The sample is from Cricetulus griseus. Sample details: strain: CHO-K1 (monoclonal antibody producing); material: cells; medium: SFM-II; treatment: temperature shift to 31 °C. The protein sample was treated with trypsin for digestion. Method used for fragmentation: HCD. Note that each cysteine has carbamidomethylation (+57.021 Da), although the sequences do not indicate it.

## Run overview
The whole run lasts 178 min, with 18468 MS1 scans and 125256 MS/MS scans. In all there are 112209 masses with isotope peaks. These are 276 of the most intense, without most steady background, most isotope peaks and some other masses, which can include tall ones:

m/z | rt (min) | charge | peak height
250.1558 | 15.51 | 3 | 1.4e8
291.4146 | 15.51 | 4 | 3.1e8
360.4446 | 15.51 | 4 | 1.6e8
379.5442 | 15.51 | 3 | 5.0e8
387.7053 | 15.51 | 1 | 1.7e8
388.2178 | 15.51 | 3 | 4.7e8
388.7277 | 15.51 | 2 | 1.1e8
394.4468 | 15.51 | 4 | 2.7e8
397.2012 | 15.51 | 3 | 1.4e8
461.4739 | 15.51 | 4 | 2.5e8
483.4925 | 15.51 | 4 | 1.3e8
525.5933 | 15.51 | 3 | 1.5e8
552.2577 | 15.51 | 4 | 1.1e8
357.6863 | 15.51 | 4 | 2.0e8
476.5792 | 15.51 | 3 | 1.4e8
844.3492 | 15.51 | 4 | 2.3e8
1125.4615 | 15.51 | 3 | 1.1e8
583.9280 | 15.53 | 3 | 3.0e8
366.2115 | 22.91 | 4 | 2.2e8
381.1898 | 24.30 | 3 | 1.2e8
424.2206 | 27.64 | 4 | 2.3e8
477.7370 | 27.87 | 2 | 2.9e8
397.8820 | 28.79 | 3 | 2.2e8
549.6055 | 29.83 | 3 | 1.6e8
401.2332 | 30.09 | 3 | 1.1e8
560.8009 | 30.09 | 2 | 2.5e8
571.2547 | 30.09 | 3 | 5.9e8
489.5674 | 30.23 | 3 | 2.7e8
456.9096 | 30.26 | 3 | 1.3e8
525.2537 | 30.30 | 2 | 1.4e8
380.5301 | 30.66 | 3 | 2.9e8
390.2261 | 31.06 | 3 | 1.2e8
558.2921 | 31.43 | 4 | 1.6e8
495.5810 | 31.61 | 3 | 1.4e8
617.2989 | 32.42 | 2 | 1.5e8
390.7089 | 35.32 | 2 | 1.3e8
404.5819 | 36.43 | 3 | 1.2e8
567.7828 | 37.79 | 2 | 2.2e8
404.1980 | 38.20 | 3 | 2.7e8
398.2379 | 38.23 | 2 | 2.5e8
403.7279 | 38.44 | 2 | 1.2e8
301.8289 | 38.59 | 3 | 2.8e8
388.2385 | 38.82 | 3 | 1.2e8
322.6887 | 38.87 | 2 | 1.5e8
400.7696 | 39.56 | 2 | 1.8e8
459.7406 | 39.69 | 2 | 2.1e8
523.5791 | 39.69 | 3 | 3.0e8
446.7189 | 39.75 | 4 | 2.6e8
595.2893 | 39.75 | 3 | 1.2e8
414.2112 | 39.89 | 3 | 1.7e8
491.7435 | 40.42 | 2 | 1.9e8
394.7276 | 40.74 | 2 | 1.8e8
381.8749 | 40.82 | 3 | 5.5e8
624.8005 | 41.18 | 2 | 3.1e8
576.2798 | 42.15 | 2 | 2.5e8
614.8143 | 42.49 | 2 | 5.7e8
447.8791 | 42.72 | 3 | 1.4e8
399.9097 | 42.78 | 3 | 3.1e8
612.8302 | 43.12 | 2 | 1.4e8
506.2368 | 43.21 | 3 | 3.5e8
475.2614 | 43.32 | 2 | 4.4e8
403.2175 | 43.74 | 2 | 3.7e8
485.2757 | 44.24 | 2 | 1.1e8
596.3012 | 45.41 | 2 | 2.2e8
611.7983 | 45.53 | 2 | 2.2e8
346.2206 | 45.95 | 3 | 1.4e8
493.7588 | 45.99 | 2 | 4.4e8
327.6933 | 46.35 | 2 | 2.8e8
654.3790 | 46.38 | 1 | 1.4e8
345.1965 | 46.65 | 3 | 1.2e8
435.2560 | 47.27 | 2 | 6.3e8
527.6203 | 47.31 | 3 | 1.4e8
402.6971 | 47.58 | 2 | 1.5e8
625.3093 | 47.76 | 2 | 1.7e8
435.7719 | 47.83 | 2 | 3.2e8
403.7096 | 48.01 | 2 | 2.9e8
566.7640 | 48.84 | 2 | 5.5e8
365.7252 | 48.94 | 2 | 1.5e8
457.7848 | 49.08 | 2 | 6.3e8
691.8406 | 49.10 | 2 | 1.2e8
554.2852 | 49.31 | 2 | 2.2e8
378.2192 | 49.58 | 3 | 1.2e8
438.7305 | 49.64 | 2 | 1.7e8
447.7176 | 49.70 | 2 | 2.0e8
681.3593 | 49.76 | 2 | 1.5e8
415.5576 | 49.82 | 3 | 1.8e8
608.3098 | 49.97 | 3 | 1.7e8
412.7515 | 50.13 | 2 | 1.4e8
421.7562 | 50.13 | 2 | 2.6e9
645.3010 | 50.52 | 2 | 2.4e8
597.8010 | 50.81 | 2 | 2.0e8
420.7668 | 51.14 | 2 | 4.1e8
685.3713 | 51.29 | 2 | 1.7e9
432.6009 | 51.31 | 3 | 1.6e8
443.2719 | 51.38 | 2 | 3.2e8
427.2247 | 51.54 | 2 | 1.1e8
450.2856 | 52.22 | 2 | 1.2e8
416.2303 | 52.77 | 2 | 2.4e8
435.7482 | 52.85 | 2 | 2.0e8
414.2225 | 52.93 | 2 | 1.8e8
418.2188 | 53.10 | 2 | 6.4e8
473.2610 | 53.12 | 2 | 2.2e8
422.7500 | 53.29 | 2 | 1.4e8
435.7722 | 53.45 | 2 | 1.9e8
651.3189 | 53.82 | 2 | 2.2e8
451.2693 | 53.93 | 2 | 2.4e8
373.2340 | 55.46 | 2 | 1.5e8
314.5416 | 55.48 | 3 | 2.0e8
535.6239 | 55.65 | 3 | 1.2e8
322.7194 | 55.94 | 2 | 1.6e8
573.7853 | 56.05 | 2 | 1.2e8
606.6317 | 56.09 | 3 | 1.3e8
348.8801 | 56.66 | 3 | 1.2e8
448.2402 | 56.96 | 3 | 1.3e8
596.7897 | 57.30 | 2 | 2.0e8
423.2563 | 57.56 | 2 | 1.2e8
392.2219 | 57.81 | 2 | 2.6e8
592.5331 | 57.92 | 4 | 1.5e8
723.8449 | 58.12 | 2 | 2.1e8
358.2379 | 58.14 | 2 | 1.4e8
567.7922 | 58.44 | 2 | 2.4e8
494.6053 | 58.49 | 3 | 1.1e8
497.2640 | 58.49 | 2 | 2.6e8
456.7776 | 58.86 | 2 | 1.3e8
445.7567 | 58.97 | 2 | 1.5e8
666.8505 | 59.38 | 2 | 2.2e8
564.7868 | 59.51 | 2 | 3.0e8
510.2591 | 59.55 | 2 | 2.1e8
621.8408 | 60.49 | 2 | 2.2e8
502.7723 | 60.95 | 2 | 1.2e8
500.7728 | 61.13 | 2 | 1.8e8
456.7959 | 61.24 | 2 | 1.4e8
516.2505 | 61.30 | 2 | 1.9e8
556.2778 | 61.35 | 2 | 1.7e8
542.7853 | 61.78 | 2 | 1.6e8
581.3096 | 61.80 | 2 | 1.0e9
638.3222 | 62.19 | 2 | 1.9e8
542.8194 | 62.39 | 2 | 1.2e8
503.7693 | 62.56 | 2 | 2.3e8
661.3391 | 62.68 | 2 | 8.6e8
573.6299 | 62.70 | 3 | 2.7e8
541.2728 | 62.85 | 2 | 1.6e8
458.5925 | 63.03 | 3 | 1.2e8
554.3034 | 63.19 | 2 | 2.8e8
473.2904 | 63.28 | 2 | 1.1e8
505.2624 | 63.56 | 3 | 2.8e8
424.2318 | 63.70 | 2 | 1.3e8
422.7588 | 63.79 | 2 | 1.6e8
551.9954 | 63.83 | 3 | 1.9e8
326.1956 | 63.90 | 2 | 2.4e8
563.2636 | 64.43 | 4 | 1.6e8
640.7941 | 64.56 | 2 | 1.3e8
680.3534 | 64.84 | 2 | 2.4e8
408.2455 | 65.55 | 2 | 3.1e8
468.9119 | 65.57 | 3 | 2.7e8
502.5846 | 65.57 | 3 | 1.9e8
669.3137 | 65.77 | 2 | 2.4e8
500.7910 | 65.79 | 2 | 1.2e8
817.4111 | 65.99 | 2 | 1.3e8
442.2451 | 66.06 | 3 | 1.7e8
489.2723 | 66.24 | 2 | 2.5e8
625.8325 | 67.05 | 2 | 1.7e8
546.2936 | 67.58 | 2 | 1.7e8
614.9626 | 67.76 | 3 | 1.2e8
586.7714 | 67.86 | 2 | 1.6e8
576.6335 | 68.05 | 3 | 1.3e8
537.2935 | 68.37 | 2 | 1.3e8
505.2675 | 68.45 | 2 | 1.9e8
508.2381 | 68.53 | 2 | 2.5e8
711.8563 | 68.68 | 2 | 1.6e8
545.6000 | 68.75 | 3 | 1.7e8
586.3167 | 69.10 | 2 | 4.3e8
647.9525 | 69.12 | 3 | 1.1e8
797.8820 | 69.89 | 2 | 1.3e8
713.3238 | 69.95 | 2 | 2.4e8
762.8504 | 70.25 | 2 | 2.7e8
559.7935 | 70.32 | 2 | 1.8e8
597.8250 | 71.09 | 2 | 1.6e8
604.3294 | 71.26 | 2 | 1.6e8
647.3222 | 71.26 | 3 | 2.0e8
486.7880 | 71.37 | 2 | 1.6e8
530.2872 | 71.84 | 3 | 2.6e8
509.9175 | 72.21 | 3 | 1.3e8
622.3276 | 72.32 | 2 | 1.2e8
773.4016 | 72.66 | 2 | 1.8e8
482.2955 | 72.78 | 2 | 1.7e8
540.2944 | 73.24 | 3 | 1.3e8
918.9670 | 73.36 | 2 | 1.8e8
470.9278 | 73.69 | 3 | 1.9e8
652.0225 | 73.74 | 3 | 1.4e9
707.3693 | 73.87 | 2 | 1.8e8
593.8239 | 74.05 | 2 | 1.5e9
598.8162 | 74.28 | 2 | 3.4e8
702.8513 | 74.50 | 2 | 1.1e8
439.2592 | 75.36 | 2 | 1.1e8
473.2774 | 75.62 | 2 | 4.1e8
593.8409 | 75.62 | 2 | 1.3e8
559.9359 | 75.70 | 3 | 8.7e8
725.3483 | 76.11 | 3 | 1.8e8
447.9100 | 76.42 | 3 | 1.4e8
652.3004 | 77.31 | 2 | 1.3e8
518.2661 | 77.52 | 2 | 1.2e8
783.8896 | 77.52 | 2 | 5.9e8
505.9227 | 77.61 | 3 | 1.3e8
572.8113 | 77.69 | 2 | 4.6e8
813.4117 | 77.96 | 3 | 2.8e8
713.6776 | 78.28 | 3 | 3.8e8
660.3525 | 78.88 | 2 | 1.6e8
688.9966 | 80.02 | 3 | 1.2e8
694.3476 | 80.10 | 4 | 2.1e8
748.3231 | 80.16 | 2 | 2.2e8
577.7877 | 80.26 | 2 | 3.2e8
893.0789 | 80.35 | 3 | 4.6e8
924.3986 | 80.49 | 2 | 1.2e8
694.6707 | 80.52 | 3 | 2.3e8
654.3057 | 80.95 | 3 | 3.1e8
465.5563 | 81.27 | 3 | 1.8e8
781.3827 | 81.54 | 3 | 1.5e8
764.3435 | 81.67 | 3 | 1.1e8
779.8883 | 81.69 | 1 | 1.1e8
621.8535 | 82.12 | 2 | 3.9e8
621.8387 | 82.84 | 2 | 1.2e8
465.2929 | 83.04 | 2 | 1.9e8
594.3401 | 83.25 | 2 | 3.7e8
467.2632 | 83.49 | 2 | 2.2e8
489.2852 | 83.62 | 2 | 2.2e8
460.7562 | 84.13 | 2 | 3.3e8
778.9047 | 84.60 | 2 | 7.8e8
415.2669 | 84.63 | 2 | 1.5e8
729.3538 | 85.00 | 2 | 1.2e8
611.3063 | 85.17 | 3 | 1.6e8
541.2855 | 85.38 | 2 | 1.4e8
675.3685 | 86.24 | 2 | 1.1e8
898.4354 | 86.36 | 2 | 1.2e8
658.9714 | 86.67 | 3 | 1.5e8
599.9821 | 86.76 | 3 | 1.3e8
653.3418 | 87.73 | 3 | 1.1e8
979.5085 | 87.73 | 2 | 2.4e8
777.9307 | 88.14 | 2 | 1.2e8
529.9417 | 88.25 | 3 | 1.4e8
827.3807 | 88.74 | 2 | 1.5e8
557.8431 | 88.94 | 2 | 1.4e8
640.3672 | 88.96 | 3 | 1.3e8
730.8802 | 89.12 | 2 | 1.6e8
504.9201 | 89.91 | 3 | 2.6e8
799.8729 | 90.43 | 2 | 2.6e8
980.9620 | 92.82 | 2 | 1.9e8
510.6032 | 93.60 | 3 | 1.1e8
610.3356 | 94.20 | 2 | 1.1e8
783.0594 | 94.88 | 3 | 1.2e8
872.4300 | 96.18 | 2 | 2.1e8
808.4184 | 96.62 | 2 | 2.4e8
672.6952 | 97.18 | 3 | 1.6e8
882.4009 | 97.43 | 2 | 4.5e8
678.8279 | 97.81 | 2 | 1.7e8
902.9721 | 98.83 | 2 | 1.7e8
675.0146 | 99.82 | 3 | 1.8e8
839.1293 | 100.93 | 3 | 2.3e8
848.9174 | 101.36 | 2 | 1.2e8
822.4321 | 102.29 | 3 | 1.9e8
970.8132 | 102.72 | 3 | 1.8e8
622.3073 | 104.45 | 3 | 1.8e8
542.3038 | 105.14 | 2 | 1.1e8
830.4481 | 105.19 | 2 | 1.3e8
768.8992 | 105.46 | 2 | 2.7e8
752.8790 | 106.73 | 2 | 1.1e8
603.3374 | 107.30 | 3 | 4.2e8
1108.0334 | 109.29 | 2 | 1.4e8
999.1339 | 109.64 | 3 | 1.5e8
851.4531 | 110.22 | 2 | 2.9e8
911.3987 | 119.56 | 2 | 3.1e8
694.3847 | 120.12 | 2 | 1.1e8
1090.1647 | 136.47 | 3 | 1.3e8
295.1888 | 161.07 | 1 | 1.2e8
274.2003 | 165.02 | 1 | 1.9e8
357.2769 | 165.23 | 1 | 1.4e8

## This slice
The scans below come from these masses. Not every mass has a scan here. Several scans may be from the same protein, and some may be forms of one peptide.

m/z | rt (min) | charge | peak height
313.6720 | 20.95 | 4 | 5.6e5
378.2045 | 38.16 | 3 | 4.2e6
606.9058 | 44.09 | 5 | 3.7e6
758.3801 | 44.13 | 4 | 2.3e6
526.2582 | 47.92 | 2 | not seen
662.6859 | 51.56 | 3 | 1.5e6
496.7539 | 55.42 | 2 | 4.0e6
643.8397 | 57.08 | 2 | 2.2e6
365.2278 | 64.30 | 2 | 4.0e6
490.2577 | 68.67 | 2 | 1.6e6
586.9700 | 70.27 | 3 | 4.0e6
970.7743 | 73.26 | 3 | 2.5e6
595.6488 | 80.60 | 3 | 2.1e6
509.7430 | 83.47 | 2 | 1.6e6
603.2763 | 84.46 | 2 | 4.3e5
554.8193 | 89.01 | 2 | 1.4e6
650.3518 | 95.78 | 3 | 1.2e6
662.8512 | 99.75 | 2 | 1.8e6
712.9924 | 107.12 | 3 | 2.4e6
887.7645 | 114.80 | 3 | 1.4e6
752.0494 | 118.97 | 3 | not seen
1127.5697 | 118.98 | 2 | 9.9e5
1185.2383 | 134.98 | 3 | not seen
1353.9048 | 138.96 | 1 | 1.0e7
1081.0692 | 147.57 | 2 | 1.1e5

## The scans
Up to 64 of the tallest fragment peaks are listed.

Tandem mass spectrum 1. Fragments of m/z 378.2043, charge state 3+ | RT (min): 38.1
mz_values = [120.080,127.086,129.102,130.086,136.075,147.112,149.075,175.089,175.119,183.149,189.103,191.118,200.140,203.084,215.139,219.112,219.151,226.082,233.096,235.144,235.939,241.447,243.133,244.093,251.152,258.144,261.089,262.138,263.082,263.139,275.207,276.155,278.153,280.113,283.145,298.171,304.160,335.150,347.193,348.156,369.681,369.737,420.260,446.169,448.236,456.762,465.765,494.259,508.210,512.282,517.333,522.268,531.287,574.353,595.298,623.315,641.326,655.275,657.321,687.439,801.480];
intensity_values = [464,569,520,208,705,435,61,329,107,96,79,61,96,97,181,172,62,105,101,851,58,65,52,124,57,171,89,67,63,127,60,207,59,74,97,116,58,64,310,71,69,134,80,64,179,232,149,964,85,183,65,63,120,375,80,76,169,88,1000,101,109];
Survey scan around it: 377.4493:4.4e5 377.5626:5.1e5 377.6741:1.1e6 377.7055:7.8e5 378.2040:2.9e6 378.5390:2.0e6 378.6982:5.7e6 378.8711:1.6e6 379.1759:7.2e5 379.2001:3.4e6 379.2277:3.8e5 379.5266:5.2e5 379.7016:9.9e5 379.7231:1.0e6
Putative peptide: AMENIGELKK
Reliability: high, 99%
Next best: -
Fragment annotation: y1-H2O 129.102; y1 147.112; y5 574.353; a2 175.089; y8-H2O++ 456.762; y1-NH3 130.086; y8++ 465.765; y9++ 531.287; y7 801.480; y6 687.439; b2 203.084; y4 517.333; b4 446.169; y2 275.207

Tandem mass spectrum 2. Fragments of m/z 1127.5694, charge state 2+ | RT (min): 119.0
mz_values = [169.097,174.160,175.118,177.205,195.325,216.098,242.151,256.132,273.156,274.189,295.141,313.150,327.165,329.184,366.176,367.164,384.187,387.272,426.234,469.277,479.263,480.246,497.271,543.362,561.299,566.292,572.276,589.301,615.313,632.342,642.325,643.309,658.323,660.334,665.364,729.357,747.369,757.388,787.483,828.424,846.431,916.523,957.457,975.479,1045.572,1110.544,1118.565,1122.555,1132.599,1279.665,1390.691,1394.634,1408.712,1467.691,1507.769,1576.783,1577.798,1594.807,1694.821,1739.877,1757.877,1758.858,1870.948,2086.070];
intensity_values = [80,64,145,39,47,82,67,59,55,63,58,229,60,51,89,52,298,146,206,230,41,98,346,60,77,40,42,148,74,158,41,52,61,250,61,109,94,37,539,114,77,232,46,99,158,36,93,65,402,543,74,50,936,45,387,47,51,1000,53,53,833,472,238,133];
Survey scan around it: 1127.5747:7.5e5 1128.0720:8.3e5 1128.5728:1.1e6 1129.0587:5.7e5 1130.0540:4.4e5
Putative peptide: APSQLYSVEFSEEPFGVIVR
Reliability: high, 99%
Next best: -
Fragment annotation: y14 1594.807; y12 1408.712; y15 1757.877; y11 1279.665; y7 787.483; y10 1132.599; y13 1507.769; b5 497.271; b4 384.187; b6 660.334; y16 1870.948; y8 916.523; a5 469.277; internal PSQ 313.150; internal PSQL 426.234; y9 1045.572; a6 632.342; internal PSQLY 589.301; y3 387.272; y1 175.118; y18 2086.070; b8-H2O 828.424; b7-H2O 729.357; b9 975.479; b5-NH3 480.246; b7 747.369; parent-H2O++ 1118.565; b4-H2O 366.176; internal SQ 216.098; b2 169.097; b8 846.431; y12-H2O 1390.691; internal QL 242.151; b10 1122.555; y2 274.189; y5 543.362; b3 256.132; internal PSQ-H2O 295.141; y15-H2O 1739.877; b6-NH3 643.309; b4-NH3 367.164; internal SQL 329.184; y14-NH3 1577.798; y14-H2O 1576.783; b9-H2O 957.457; b5-H2O 479.263; b6-H2O 642.325

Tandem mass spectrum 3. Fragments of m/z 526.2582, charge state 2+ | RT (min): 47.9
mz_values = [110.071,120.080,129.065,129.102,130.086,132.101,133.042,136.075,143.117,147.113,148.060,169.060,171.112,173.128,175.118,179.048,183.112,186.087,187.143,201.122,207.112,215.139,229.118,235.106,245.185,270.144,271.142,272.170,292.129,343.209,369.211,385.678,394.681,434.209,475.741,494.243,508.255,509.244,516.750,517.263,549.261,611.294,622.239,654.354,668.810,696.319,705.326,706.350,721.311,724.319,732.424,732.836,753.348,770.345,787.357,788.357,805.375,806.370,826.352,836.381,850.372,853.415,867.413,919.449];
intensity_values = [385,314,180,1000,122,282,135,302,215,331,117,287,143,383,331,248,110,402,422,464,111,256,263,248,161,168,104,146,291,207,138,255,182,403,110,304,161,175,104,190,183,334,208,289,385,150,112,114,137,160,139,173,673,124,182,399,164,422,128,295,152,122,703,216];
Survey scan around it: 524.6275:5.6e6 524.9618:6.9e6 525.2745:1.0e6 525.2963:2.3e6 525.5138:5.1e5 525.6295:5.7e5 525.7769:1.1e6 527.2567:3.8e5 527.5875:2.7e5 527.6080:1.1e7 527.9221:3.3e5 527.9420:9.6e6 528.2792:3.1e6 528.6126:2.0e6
Putative peptide: GAGLGFSSEAR
Reliability: high, 99%
Next best: -
Fragment annotation: y7 753.348; b9 806.370; b3 186.087; b9-H2O 788.357; y1 175.118; immonium F 120.080; internal GFS 292.129; y5 549.261; b2 129.065

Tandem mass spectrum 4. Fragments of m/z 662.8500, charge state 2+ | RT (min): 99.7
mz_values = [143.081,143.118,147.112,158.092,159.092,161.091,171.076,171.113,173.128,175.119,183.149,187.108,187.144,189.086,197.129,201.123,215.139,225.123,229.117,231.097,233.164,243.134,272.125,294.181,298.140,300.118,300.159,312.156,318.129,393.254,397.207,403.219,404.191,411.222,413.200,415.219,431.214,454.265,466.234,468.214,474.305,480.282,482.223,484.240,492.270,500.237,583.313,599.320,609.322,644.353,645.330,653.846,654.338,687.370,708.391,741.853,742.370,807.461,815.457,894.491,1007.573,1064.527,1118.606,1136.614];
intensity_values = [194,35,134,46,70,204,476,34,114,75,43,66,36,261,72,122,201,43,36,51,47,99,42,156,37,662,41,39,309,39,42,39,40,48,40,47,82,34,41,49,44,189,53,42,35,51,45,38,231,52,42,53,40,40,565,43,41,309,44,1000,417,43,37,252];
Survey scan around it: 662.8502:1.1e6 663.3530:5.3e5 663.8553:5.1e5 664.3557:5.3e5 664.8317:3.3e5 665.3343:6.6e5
Putative peptide: no confident match

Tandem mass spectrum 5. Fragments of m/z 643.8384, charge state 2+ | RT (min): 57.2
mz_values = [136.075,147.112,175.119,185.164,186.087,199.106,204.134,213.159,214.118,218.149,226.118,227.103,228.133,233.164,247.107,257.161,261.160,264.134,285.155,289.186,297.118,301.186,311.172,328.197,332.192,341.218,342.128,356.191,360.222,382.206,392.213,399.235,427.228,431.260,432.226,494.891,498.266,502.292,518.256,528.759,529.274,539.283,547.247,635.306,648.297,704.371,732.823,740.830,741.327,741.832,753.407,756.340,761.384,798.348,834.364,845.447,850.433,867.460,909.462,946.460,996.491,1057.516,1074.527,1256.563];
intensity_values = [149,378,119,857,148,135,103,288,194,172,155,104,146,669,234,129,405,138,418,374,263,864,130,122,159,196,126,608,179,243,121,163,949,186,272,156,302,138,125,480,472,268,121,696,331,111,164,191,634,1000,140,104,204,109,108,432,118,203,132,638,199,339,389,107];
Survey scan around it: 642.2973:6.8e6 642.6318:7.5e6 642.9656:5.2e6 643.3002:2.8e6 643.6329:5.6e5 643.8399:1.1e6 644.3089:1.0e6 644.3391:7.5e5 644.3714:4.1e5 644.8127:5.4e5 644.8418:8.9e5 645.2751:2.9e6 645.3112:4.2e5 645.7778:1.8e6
Putative peptide: LVQGQLTDMPGK
Reliability: high, 99%
Next best: -
Fragment annotation: internal QGQL 427.228; y3 301.186; a2 185.164; y9 946.460; y10-H2O++ 528.759; internal VQG 285.155; y10 1074.527; y1 147.112; y6 648.297; b2 213.159; y4 432.226; y7 761.384; b3 341.218; y5 547.247; y2 204.134
Another precursor seems to contribute: QYENTIFTGSK [z=2] - y4 392.213; y5 539.283; y7 753.407; y8 867.460; y9 996.491

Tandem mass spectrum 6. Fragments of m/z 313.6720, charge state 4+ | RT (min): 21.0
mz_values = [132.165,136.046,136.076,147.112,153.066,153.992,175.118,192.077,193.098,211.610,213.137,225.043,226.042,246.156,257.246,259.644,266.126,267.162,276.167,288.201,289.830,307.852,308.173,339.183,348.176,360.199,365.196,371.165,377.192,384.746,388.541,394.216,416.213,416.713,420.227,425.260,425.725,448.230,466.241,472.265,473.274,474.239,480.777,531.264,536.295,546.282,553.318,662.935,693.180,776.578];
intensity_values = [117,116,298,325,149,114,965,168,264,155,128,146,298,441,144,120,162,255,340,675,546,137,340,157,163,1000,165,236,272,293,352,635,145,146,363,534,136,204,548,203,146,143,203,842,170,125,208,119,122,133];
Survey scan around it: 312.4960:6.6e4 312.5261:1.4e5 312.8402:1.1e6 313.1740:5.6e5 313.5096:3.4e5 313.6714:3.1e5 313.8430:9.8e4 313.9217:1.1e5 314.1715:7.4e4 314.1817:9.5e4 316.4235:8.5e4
Putative peptide: AGYRPGPQHIR
Reliability: high, 99%
Next best: -
Fragment annotation: y1 175.118; y2 288.201; y10+++ 394.216; y3 425.260; immonium Y 136.076; internal GYR 377.192; y4 553.318; b4 448.230; y8-NH3++ 472.265; y8++ 480.777; y4-NH3 536.295; y3++ 213.137

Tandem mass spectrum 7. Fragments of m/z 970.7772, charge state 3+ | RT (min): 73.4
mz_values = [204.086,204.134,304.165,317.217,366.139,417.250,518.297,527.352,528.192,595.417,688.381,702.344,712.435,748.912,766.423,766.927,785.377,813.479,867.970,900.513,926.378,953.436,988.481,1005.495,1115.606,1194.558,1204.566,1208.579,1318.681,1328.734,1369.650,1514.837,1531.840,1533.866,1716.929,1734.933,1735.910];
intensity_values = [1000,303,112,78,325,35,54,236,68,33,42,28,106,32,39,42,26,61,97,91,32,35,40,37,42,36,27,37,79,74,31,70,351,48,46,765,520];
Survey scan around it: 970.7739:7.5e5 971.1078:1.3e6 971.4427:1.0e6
Putative peptide: GVFITN[Glycan:HexNAc2Hex6]STGQPLIGK
Reliability: fairly high, 90%
Next best: -
Fragment annotation: HexNAc 204.086; Y1 1734.933; Y0 1531.840; HexHexNAc 366.139; y2 204.134; y5 527.352; b3 304.165; y7 712.435; Y1++ 867.970; y9 900.513; y3 317.217; Hex2HexNAc 528.192; y8 813.479; b5 518.297; y11 1115.606; Y0++ iso1 766.927; y13++ 688.381; b10-NH3 988.481; Y0++ 766.423; b10 1005.495; b4 417.250; b7-NH3 702.344

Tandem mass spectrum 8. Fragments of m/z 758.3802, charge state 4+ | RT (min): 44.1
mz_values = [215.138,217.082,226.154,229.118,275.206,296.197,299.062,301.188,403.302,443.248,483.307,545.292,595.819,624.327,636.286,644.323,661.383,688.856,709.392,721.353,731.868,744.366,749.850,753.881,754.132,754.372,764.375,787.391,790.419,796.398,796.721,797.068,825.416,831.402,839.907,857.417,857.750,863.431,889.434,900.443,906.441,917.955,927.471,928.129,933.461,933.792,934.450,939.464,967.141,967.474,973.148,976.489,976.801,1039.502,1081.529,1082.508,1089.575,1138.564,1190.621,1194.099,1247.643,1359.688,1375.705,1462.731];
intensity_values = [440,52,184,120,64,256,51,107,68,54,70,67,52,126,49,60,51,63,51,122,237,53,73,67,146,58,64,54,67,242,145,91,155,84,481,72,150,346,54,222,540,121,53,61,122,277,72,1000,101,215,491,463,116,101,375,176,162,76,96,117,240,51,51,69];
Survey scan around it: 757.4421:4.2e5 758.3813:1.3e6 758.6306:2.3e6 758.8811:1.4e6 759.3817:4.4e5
Putative peptide: LTVENSPKPETGVSESQGTLGEEEEKKK
Reliability: high, 99%
Next best: -
Fragment annotation: y26+++ 939.464; y25+++ 906.441; y27+++ 973.148; y15++ 839.907; y8 976.489; b2 215.138; y20++ 1081.529; y24+++ 863.431; b3-H2O 296.197; y14++ 796.398; y11 1247.643; y13++ 731.868; internal PK 226.154; y9 1089.575; y23+++ 825.416; parent-NH3++++ 754.132; y11++ 624.327; y20+++ 721.353; y17++ 917.955; internal VE 229.118; y22++ 1194.099; y10 1190.621; y15-NH3++ 831.402; y13 1462.731; y3 403.302; parent-H2O++++ 753.881; y9++ 545.292; y6 790.419; y2 275.206; b6 644.323; y16++ 889.434; y14-H2O++ 787.391; b4 443.248; y10++ 595.819; internal SE 217.082; y5 661.383; y12 1375.705

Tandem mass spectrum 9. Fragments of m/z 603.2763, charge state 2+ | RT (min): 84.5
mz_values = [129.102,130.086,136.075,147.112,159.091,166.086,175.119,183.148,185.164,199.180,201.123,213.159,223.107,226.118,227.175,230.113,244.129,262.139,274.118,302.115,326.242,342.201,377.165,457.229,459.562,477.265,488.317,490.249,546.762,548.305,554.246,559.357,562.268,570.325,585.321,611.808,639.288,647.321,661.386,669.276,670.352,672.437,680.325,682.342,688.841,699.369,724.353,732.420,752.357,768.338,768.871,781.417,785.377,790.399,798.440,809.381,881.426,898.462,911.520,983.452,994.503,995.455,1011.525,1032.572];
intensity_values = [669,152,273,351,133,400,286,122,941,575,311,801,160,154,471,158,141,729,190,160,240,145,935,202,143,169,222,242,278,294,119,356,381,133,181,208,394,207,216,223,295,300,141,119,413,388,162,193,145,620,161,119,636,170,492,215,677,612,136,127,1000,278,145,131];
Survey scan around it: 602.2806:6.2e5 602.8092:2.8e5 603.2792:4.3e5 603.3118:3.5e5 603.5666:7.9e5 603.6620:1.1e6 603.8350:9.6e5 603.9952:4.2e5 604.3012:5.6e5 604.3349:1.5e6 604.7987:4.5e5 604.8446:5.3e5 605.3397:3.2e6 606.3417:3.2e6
Putative peptide: KDFTFTQDGF
Reliability: low, 55%
Next best: -
Fragment annotation: y1 166.086; y2 223.107; b2-H2O 226.118; b2 244.129; b8 983.452

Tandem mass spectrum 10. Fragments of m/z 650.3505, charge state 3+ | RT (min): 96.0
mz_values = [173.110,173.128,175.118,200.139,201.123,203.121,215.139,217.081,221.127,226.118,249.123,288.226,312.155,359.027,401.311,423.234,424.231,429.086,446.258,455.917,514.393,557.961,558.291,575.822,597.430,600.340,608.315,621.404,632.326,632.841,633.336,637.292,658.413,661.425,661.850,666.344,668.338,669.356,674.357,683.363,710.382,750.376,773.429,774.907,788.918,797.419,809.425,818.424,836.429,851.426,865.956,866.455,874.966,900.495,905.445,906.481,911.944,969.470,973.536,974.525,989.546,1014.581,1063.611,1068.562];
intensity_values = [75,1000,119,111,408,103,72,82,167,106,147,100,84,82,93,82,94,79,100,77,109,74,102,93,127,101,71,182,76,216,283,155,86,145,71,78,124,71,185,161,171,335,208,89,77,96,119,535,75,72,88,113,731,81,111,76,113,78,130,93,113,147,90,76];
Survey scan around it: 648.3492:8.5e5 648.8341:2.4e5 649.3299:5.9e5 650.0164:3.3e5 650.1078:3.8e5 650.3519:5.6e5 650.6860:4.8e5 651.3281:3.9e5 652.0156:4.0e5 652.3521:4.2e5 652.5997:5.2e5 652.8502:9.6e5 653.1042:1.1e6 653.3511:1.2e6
Putative peptide: SIISETSNKIDTEIASLK
Reliability: fairly high, 85%
Next best: -
Fragment annotation: a2 173.128; y16++ 874.966; y15++ 818.424; b2 201.123; y13++ 710.382; y15-H2O++ 809.425; y9 989.546; y16-NH3++ 866.455; y14++ 774.907; y16-H2O++ 865.956; b16-H2O++ 836.429
Another precursor seems to contribute: AEEGHLIPQSLDLVGLEK [z=3] - y4 446.258; b6 637.292; y6 658.413; b7 750.376

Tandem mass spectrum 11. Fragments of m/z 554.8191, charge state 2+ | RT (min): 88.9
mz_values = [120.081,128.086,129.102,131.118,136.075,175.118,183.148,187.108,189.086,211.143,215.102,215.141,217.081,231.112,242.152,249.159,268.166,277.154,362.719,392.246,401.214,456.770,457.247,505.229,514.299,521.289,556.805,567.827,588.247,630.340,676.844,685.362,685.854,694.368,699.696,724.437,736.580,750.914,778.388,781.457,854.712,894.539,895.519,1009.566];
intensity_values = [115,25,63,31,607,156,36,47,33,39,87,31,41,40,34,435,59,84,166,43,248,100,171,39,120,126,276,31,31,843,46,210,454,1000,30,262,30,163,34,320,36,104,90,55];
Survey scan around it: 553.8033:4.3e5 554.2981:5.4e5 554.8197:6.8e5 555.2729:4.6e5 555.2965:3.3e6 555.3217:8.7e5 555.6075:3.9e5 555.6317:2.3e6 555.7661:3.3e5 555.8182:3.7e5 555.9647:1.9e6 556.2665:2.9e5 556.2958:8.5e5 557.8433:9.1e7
Putative peptide: VDLGPLLPER
Reliability: high, 99%
Next best: -
Fragment annotation: y7 781.457; y6 724.437; y3 401.214; y6++ 362.719; y1 175.118; y4 514.299; y8 894.539; b2 215.102; internal LGP 268.166; y9 1009.566; a2 187.108

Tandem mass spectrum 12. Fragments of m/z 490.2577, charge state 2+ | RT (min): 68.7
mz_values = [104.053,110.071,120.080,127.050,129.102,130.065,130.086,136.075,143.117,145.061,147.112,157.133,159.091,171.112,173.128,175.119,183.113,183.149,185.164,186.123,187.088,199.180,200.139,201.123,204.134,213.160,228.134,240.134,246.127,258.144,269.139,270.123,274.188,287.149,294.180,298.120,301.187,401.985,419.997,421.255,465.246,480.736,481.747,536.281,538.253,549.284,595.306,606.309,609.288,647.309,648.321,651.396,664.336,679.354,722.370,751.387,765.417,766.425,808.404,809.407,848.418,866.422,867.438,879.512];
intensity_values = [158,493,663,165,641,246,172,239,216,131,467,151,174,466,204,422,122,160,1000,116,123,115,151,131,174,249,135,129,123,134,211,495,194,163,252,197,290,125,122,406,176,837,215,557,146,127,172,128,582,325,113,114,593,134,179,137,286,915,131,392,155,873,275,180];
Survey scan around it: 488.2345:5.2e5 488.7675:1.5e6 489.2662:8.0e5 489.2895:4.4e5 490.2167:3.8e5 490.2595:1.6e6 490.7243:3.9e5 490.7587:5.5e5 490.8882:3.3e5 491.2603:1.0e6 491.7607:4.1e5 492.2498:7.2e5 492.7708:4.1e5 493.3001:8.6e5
Putative peptide: LGSLADEFK
Reliability: high, 99%
Next best: -
Fragment annotation: y8 866.422; immonium F 120.080; y1-H2O 129.102; y5 609.288; y1 147.112; b2 171.112; y7 809.407; y2 294.180; a2 143.117; parent-NH3++ 481.747; y6 722.370; y1-NH3 130.086; y8-H2O 848.418; y4 538.253; b3 258.144; b3-H2O 240.134

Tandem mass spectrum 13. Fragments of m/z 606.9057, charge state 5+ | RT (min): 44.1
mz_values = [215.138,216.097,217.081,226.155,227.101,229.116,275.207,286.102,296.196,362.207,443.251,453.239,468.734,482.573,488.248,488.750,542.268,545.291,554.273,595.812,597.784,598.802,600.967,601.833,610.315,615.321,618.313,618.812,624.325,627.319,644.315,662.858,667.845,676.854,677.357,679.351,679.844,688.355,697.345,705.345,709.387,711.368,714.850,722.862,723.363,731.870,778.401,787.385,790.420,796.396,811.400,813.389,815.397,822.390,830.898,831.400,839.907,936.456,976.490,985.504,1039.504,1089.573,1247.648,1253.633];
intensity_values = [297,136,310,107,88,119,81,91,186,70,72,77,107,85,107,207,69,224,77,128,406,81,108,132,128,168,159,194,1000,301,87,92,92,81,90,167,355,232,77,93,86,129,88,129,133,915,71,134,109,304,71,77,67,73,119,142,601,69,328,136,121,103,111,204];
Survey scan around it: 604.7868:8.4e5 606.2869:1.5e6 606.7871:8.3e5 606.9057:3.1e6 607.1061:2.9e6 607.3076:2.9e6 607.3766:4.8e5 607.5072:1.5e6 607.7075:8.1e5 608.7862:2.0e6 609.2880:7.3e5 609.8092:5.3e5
The same neutral mass as scan 8, in a different charge state and at about the same time. Recurring here: scan 8's y9, y9++, y10++, y11, y11++, y13++, y14++ and y15++.
Putative peptide: LTVENSPKPETGVSESQGTLGEEEEKKK
Reliability: high, 99%
Next best: -
Fragment annotation: y11++ 624.325; y13++ 731.870; y15++ 839.907; y12-NH3++ 679.844; y8 976.490; internal SE 217.081; y14++ 796.396; b12++ 627.319; b2 215.138; y12++ 688.355; y9++ 545.291; y8++ 488.750; b12 1253.633; b12-NH3++ 618.812; b3-H2O 296.196; y11-H2O++ 615.321; y12-H2O++ 679.351; b12-H2O++ 618.313; y15-NH3++ 831.400; internal SQ 216.097; y14-H2O++ 787.385; b7-H2O 723.363; y13-H2O++ 722.862; b14-H2O++ 711.368; y10++ 595.812; internal PKPETG 610.315; y15-H2O++ 830.898; internal VE 229.116; y11 1247.648; y6 790.420; y13+++ 488.248; internal PK 226.155; y9 1089.573; b13-H2O++ 667.845; b13++ iso1 677.357; internal PE 227.101; b13++ 676.854; y2 275.207; b4 443.251

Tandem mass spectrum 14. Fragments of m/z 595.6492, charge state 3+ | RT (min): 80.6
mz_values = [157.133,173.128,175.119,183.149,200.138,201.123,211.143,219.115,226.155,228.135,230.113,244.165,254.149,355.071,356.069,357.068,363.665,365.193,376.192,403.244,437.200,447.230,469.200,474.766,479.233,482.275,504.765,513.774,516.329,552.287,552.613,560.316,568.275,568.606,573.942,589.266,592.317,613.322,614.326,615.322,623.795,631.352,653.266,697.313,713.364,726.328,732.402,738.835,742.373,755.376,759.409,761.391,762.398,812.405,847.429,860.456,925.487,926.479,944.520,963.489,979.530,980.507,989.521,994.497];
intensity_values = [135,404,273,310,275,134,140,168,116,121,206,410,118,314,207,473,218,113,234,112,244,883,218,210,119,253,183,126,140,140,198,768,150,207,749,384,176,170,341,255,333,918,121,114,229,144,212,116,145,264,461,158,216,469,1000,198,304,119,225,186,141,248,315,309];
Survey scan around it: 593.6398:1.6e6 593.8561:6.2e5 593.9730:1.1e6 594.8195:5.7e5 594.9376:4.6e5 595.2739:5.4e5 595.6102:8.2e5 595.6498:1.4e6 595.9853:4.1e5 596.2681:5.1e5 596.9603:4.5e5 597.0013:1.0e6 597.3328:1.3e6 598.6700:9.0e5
Putative peptide: NLHNLYGLTQAIASNR
Reliability: high, 99%
Next best: -
Fragment annotation: y6 631.352; y4 447.230; y5 560.316; b7 812.405; y7 759.409; y6-NH3 614.326; b8 925.487; a2 200.138; y1 175.119; b6 755.376; y3 376.192; y8 860.456; b9-H2O++ 504.765; b5 592.317; b11++ 613.322; y7-NH3 742.373; b9++ 513.774; b2 228.135; b4 479.233; b3 365.193

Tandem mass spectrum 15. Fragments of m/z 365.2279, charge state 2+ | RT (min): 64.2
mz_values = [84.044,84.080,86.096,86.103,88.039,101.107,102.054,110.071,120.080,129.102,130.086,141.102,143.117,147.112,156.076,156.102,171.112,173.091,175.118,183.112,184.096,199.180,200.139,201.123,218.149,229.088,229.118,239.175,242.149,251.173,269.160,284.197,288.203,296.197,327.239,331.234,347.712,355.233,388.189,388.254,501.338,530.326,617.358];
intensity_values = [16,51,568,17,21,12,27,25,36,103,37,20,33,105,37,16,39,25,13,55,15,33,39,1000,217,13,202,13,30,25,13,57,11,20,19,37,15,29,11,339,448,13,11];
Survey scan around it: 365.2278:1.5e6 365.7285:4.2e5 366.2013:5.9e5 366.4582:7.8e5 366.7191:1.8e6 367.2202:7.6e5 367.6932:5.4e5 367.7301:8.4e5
Putative peptide: DLIGIAK
Reliability: low, 55%
Next best: DLLGLAK (very low, 25%)
These differ only by I and L, which have the same mass.
Fragment annotation for the first candidate: a2 201.123; immonium L/I 86.096; y5 501.338; y4 388.254; y2 218.149; b2 229.118; y1 147.112; y1-H2O 129.102; internal LIG 284.197; immonium K-NH3 84.080; y2-H2O 200.139; internal IG 171.112; y3 331.234; y1-NH3 130.086; internal IG-CO 143.117; internal GIA 242.149; internal IGIA 355.233; y5++ 251.173; a1 88.039; immonium K 101.107

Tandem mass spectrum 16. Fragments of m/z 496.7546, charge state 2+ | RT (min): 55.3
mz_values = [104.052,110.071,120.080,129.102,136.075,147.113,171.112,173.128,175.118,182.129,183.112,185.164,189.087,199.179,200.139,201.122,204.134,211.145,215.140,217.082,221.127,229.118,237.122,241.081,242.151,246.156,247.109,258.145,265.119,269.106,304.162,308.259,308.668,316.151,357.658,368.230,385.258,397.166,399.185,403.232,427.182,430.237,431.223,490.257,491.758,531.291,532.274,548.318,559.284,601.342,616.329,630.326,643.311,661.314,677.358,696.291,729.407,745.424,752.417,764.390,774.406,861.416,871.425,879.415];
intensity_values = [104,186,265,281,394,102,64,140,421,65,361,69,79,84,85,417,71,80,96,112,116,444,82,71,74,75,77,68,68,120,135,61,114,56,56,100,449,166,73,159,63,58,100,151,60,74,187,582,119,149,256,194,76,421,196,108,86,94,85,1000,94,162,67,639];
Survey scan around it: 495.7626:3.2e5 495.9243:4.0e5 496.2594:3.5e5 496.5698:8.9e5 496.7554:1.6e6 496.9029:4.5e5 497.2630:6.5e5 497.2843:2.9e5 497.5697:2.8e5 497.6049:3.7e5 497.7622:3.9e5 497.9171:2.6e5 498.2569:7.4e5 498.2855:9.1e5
Putative peptide: LDSEYPLR
Reliability: high, 99%
Next best: -
Fragment annotation: y6 764.390; y7 879.415; y4 548.318; y3 385.258; b2 229.118; y1 175.118; a2 201.122; immonium Y 136.075; y5 677.358; y7-H2O 861.416; internal SE 217.082; y3-NH3 368.230; internal PL 211.145; internal SE-CO 189.087; y4-NH3 531.291; b4-H2O 427.182; b3 316.151
Another precursor seems to contribute: MHQVMSIEEVER [z=3] - b2 269.106; y2 304.162; b3 397.166; y3 403.232; y4 532.274; y5 661.314

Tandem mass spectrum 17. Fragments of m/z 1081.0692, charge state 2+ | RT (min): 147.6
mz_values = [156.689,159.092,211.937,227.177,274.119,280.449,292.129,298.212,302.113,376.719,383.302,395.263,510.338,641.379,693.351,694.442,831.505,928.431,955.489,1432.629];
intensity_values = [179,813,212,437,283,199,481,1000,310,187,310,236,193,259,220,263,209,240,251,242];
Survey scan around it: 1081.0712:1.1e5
Putative peptide: ILAIPVSLLMGEQFQIDWS picked at isotope +1
Reliability: low, 55%
Next best: -
Fragment annotation: b3 298.212; immonium W 159.092; y2 292.129; b2 227.177; internal DW 302.113; y2-H2O 274.119; b7 694.442; internal LAIP 395.263

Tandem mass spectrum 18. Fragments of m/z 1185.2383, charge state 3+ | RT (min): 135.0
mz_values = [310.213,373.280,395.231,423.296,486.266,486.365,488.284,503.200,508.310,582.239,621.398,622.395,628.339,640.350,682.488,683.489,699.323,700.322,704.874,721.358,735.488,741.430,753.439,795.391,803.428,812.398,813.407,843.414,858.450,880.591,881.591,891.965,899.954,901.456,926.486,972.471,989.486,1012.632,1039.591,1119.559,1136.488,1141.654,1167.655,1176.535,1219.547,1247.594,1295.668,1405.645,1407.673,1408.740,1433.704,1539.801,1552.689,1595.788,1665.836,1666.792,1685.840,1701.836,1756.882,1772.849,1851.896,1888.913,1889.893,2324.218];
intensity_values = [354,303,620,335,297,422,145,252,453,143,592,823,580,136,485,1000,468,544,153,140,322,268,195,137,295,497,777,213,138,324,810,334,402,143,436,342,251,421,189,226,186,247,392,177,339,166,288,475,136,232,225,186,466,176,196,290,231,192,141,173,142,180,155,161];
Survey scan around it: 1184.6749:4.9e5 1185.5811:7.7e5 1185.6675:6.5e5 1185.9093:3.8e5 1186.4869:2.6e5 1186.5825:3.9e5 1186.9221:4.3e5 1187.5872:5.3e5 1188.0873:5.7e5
Putative peptide: KQPMALAVALTASGEAYGELFWDDGESLDALER
Reliability: fairly high, 90%
Next best: -
Fragment annotation: y12 1405.645; y13 1552.689; y9-NH3 972.471; y11 1219.547; y7 803.428; y9 989.486; b17-NH3 1685.840; b16 1539.801; y20++ 1136.488; b19 1888.913; y4 488.284; y26++ 1407.673

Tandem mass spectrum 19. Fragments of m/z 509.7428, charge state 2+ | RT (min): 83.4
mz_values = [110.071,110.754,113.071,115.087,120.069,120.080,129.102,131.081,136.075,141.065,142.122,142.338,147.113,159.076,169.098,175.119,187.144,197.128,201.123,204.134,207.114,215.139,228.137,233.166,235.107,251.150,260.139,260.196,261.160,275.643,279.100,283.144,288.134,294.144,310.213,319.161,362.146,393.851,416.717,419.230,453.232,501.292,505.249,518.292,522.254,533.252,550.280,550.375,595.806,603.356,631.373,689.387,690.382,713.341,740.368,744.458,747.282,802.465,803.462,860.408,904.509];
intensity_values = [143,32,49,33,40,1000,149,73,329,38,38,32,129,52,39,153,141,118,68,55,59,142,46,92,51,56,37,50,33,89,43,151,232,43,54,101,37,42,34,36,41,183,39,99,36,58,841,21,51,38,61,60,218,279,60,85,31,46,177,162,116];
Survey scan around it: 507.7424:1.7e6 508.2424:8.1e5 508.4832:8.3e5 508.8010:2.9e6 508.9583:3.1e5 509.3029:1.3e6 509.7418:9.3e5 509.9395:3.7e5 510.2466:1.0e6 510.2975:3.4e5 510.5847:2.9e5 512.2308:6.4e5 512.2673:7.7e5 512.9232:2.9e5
Putative peptide: GTFYPFMR
Reliability: high, 98%
Next best: -
Fragment annotation: immonium F 120.080; y4 550.280; immonium Y 136.075; b3-H2O 288.134; y6 860.408; y1 175.119; y4++ 275.643; a2 131.081; y4-NH3 533.252; b2 159.076; y3 453.232; b2-H2O 141.065

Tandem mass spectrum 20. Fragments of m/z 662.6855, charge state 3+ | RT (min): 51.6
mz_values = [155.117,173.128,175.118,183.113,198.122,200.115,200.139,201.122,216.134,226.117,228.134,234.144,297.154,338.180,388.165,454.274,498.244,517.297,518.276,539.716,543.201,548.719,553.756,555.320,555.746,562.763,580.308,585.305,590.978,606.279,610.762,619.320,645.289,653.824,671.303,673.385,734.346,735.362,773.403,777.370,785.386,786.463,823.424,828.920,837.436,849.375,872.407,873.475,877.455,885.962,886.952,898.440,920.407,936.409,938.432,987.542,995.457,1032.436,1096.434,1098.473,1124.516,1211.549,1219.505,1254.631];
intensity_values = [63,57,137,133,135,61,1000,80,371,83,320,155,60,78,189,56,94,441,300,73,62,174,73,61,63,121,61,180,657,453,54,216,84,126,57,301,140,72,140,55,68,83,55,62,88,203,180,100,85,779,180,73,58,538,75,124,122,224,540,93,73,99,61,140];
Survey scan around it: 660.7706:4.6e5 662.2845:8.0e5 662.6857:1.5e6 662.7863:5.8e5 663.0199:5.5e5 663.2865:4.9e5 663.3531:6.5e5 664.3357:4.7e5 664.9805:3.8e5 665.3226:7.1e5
Putative peptide: SKPQDSDKLNSLGVPSVSK
Reliability: fairly high, 90%
Next best: -
Fragment annotation: y17++ 885.962; y17+++ 590.978; y5 517.297; b2 216.134; y7 673.385; y2 234.144; y15++ 773.403; b2-H2O 198.122; y10 987.542; y16++ 837.436; y17-NH3++ 877.455; y8 786.463; internal PQDSD 543.201; y16-NH3++ 828.920
Another precursor seems to contribute: NLCSDDTPM[Oxidation]VR [z=2] - y1 175.118; b2 228.134; b3 388.165; y4 518.276; y5 619.320; y6 734.346; y7 849.375; y8 936.409; y9 1096.434

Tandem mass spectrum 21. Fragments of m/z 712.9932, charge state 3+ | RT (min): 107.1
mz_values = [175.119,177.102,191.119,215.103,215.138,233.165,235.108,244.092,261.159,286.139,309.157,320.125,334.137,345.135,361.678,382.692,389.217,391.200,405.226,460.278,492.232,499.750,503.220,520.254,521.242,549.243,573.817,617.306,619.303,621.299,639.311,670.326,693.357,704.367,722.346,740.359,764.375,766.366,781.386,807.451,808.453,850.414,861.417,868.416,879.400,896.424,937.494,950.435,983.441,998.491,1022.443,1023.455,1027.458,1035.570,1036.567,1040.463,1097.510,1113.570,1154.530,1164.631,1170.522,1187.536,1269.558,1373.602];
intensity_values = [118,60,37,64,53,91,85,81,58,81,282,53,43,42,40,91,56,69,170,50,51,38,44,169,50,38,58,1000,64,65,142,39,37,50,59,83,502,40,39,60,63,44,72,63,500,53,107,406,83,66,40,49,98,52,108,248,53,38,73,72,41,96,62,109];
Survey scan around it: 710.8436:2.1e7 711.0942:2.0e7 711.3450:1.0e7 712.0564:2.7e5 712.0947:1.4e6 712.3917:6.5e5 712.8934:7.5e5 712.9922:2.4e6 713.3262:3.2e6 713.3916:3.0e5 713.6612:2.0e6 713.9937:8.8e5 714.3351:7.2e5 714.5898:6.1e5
Putative peptide: KDFTFTQDGFADFPDMVR
Reliability: high, 99%
Next best: -
Fragment annotation: y5 617.306; y6 764.375; y7 879.400; y8 950.435; y5++ 309.157; b9 1040.463; y3 405.226; y4 520.254; b5 639.311; y1 175.119; b12 1373.602; b10 1187.536; y6++ 382.692; b8 983.441; b6 740.359; internal QD 244.092; y10 1154.530; b3 391.200; b5-H2O 621.299; b7 868.416; y11 1269.558; b6-H2O 722.346; y9 1097.510; internal DGF 320.125; b8++ 492.232; b9-H2O iso1 1023.455; b7-H2O 850.414; y4-NH3 503.220; internal FAD 334.137; b10-NH3 1170.522; b9-H2O 1022.443; b6-H2O++ 361.678

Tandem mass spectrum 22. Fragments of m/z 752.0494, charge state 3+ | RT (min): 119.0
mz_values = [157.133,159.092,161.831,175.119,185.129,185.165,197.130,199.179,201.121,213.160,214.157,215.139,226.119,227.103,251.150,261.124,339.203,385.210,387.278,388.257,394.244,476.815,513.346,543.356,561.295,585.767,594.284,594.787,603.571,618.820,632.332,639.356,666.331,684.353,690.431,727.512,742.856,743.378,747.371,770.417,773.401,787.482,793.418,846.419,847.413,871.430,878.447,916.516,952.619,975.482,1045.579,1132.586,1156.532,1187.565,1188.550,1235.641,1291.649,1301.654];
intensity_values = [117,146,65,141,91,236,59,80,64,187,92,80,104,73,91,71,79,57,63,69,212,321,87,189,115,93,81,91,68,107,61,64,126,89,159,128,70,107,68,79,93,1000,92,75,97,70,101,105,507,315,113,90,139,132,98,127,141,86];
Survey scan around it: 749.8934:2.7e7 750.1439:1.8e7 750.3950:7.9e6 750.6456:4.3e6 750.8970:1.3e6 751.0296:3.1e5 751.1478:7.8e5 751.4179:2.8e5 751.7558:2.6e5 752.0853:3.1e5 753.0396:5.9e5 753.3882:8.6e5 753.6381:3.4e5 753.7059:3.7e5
The same neutral mass as scan 2, in a different charge state and at about the same time. Shared peaks include scan 2's b9, y1, y3, y5, y7, y8, y9 and y10.
Putative peptide: APSQLYSVEFSEEPFGVIVR
Reliability: high, 99%
Next best: -
Fragment annotation: y7 787.482; b9 975.482; y7++ 394.244; y5 543.356; y6 690.431; y1 175.119; y9 1045.579; y8 916.516; y10 1132.586; b7 747.371; y3 387.278

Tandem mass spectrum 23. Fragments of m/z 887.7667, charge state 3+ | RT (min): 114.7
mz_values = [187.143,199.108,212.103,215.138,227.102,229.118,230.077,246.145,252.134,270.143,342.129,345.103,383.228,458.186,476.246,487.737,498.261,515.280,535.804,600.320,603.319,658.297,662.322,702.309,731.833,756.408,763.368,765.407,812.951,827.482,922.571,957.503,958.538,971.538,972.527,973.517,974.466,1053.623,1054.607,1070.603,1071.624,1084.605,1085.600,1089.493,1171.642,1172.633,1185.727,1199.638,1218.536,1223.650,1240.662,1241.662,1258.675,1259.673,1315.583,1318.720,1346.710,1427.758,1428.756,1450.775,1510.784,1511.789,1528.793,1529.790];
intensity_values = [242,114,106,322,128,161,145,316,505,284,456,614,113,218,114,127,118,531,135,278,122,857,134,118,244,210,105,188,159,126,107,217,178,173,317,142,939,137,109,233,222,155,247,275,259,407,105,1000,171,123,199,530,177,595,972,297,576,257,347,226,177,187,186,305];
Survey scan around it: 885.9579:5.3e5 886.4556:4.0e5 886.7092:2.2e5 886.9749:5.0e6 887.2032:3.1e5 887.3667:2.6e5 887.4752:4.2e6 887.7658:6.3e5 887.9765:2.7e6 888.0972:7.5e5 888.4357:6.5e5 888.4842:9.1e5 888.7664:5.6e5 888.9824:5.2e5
Putative peptide: GDTVARPLFLEFPEDPNTWSVDR
Reliability: high, 99%
Next best: -
Fragment annotation: b11 1199.638; y11 1315.583; y8 974.466; y11++ 658.297; b12 1346.710; internal PED 342.129; a12 1318.720; y9 1089.493; a11 1171.642; y12++ 731.833; b10 1070.603; b9 957.503; y10 1218.536; b10++ 535.804; y5 662.322; y8++ 487.737; y4 476.246; y6 763.368

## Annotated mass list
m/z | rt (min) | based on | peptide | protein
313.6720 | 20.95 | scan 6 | AGYRPGPQHIR | Lysosomal alpha-glucosidase (A0A8C2QK49)
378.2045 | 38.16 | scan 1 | AMENIGELKK | Probable ATP-dependent RNA helicase DDX46 (G3H160)
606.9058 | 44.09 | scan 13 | LTVENSPKPETGVSESQGTLGEEEEKKK | Denr
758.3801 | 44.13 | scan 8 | LTVENSPKPETGVSESQGTLGEEEEKKK | Denr
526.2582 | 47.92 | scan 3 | GAGLGFSSEAR | Lysine rich nucleolar protein 1 (A0A8C2MVE3)
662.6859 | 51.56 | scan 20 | SKPQDSDKLNSLGVPSVSK | Probable ATP-dependent RNA helicase DDX46 (G3H160)
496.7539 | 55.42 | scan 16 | LDSEYPLR | Denr
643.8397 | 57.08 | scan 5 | LVQGQLTDMPGK | Lysophospholipid acyltransferase 5 (G3GUQ8)
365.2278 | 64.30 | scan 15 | DLIGIAK (uncertain) | Probable ATP-dependent RNA helicase DDX46 (G3H160), if the peptide is right
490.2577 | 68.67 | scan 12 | LGSLADEFK | Xrcc6
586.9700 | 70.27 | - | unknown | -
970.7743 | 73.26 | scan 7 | GVFITN[Glycan:HexNAc2Hex6]STGQPLIGK | Lysosomal alpha-glucosidase (A0A8C2QK49)
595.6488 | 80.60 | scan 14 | NLHNLYGLTQAIASNR | Lysosomal alpha-glucosidase (A0A8C2QK49)
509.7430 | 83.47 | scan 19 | GTFYPFMR | Lysosomal alpha-glucosidase (A0A8C2QK49)
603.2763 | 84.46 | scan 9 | KDFTFTQDGF (uncertain) | Lysosomal alpha-glucosidase (A0A8C2QK49), if the peptide is right
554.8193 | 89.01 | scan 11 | VDLGPLLPER | Lysine rich nucleolar protein 1 (A0A8C2MVE3)
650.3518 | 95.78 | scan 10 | SIISETSNKIDTEIASLK | Ccdc90b
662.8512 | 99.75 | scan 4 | unknown | -
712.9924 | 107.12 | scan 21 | KDFTFTQDGFADFPDMVR | Lysosomal alpha-glucosidase (A0A8C2QK49)
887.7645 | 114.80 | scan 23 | GDTVARPLFLEFPEDPNTWSVDR | Lysosomal alpha-glucosidase (A0A8C2QK49)
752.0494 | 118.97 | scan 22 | APSQLYSVEFSEEPFGVIVR | Lysosomal alpha-glucosidase (A0A8C2QK49)
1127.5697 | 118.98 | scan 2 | APSQLYSVEFSEEPFGVIVR | Lysosomal alpha-glucosidase (A0A8C2QK49)
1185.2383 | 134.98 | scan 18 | KQPMALAVALTASGEAYGELFWDDGESLDALER | Lysosomal alpha-glucosidase (A0A8C2QK49)
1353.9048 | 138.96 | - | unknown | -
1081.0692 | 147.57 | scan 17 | ILAIPVSLLMGEQFQIDWS picked at isotope +1 (uncertain) | Lysosomal alpha-glucosidase (A0A8C2QK49), if the peptide is right

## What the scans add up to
- Scans 1 and 20: 2 peptides of Probable ATP-dependent RNA helicase DDX46 (I79_003884, G3H160). These scans cover residues 63-81 and 319-328 of its 1172 residues. Scan 15 may belong here too.
- Scans 2, 6, 7, 14, 18, 19, 21, 22 and 23: 8 peptides of Lysosomal alpha-glucosidase (A0A8C2QK49). These scans cover residues 59-69, 200-219, 408-425, 461-475, 566-581, 661-668, 716-738 and 837-869 of its 951 residues. Scans 9 and 17 may belong here too.
- Scans 3 and 11: 2 peptides of Lysine rich nucleolar protein 1 (A0A8C2MVE3). These scans cover residues 60-69 and 490-500 of its 517 residues.
- Scans 8, 13 and 16: 2 peptides of Density-regulated protein (Denr, A0A8C2N3T0). These scans cover residues 23-30 and 68-95 of its 198 residues.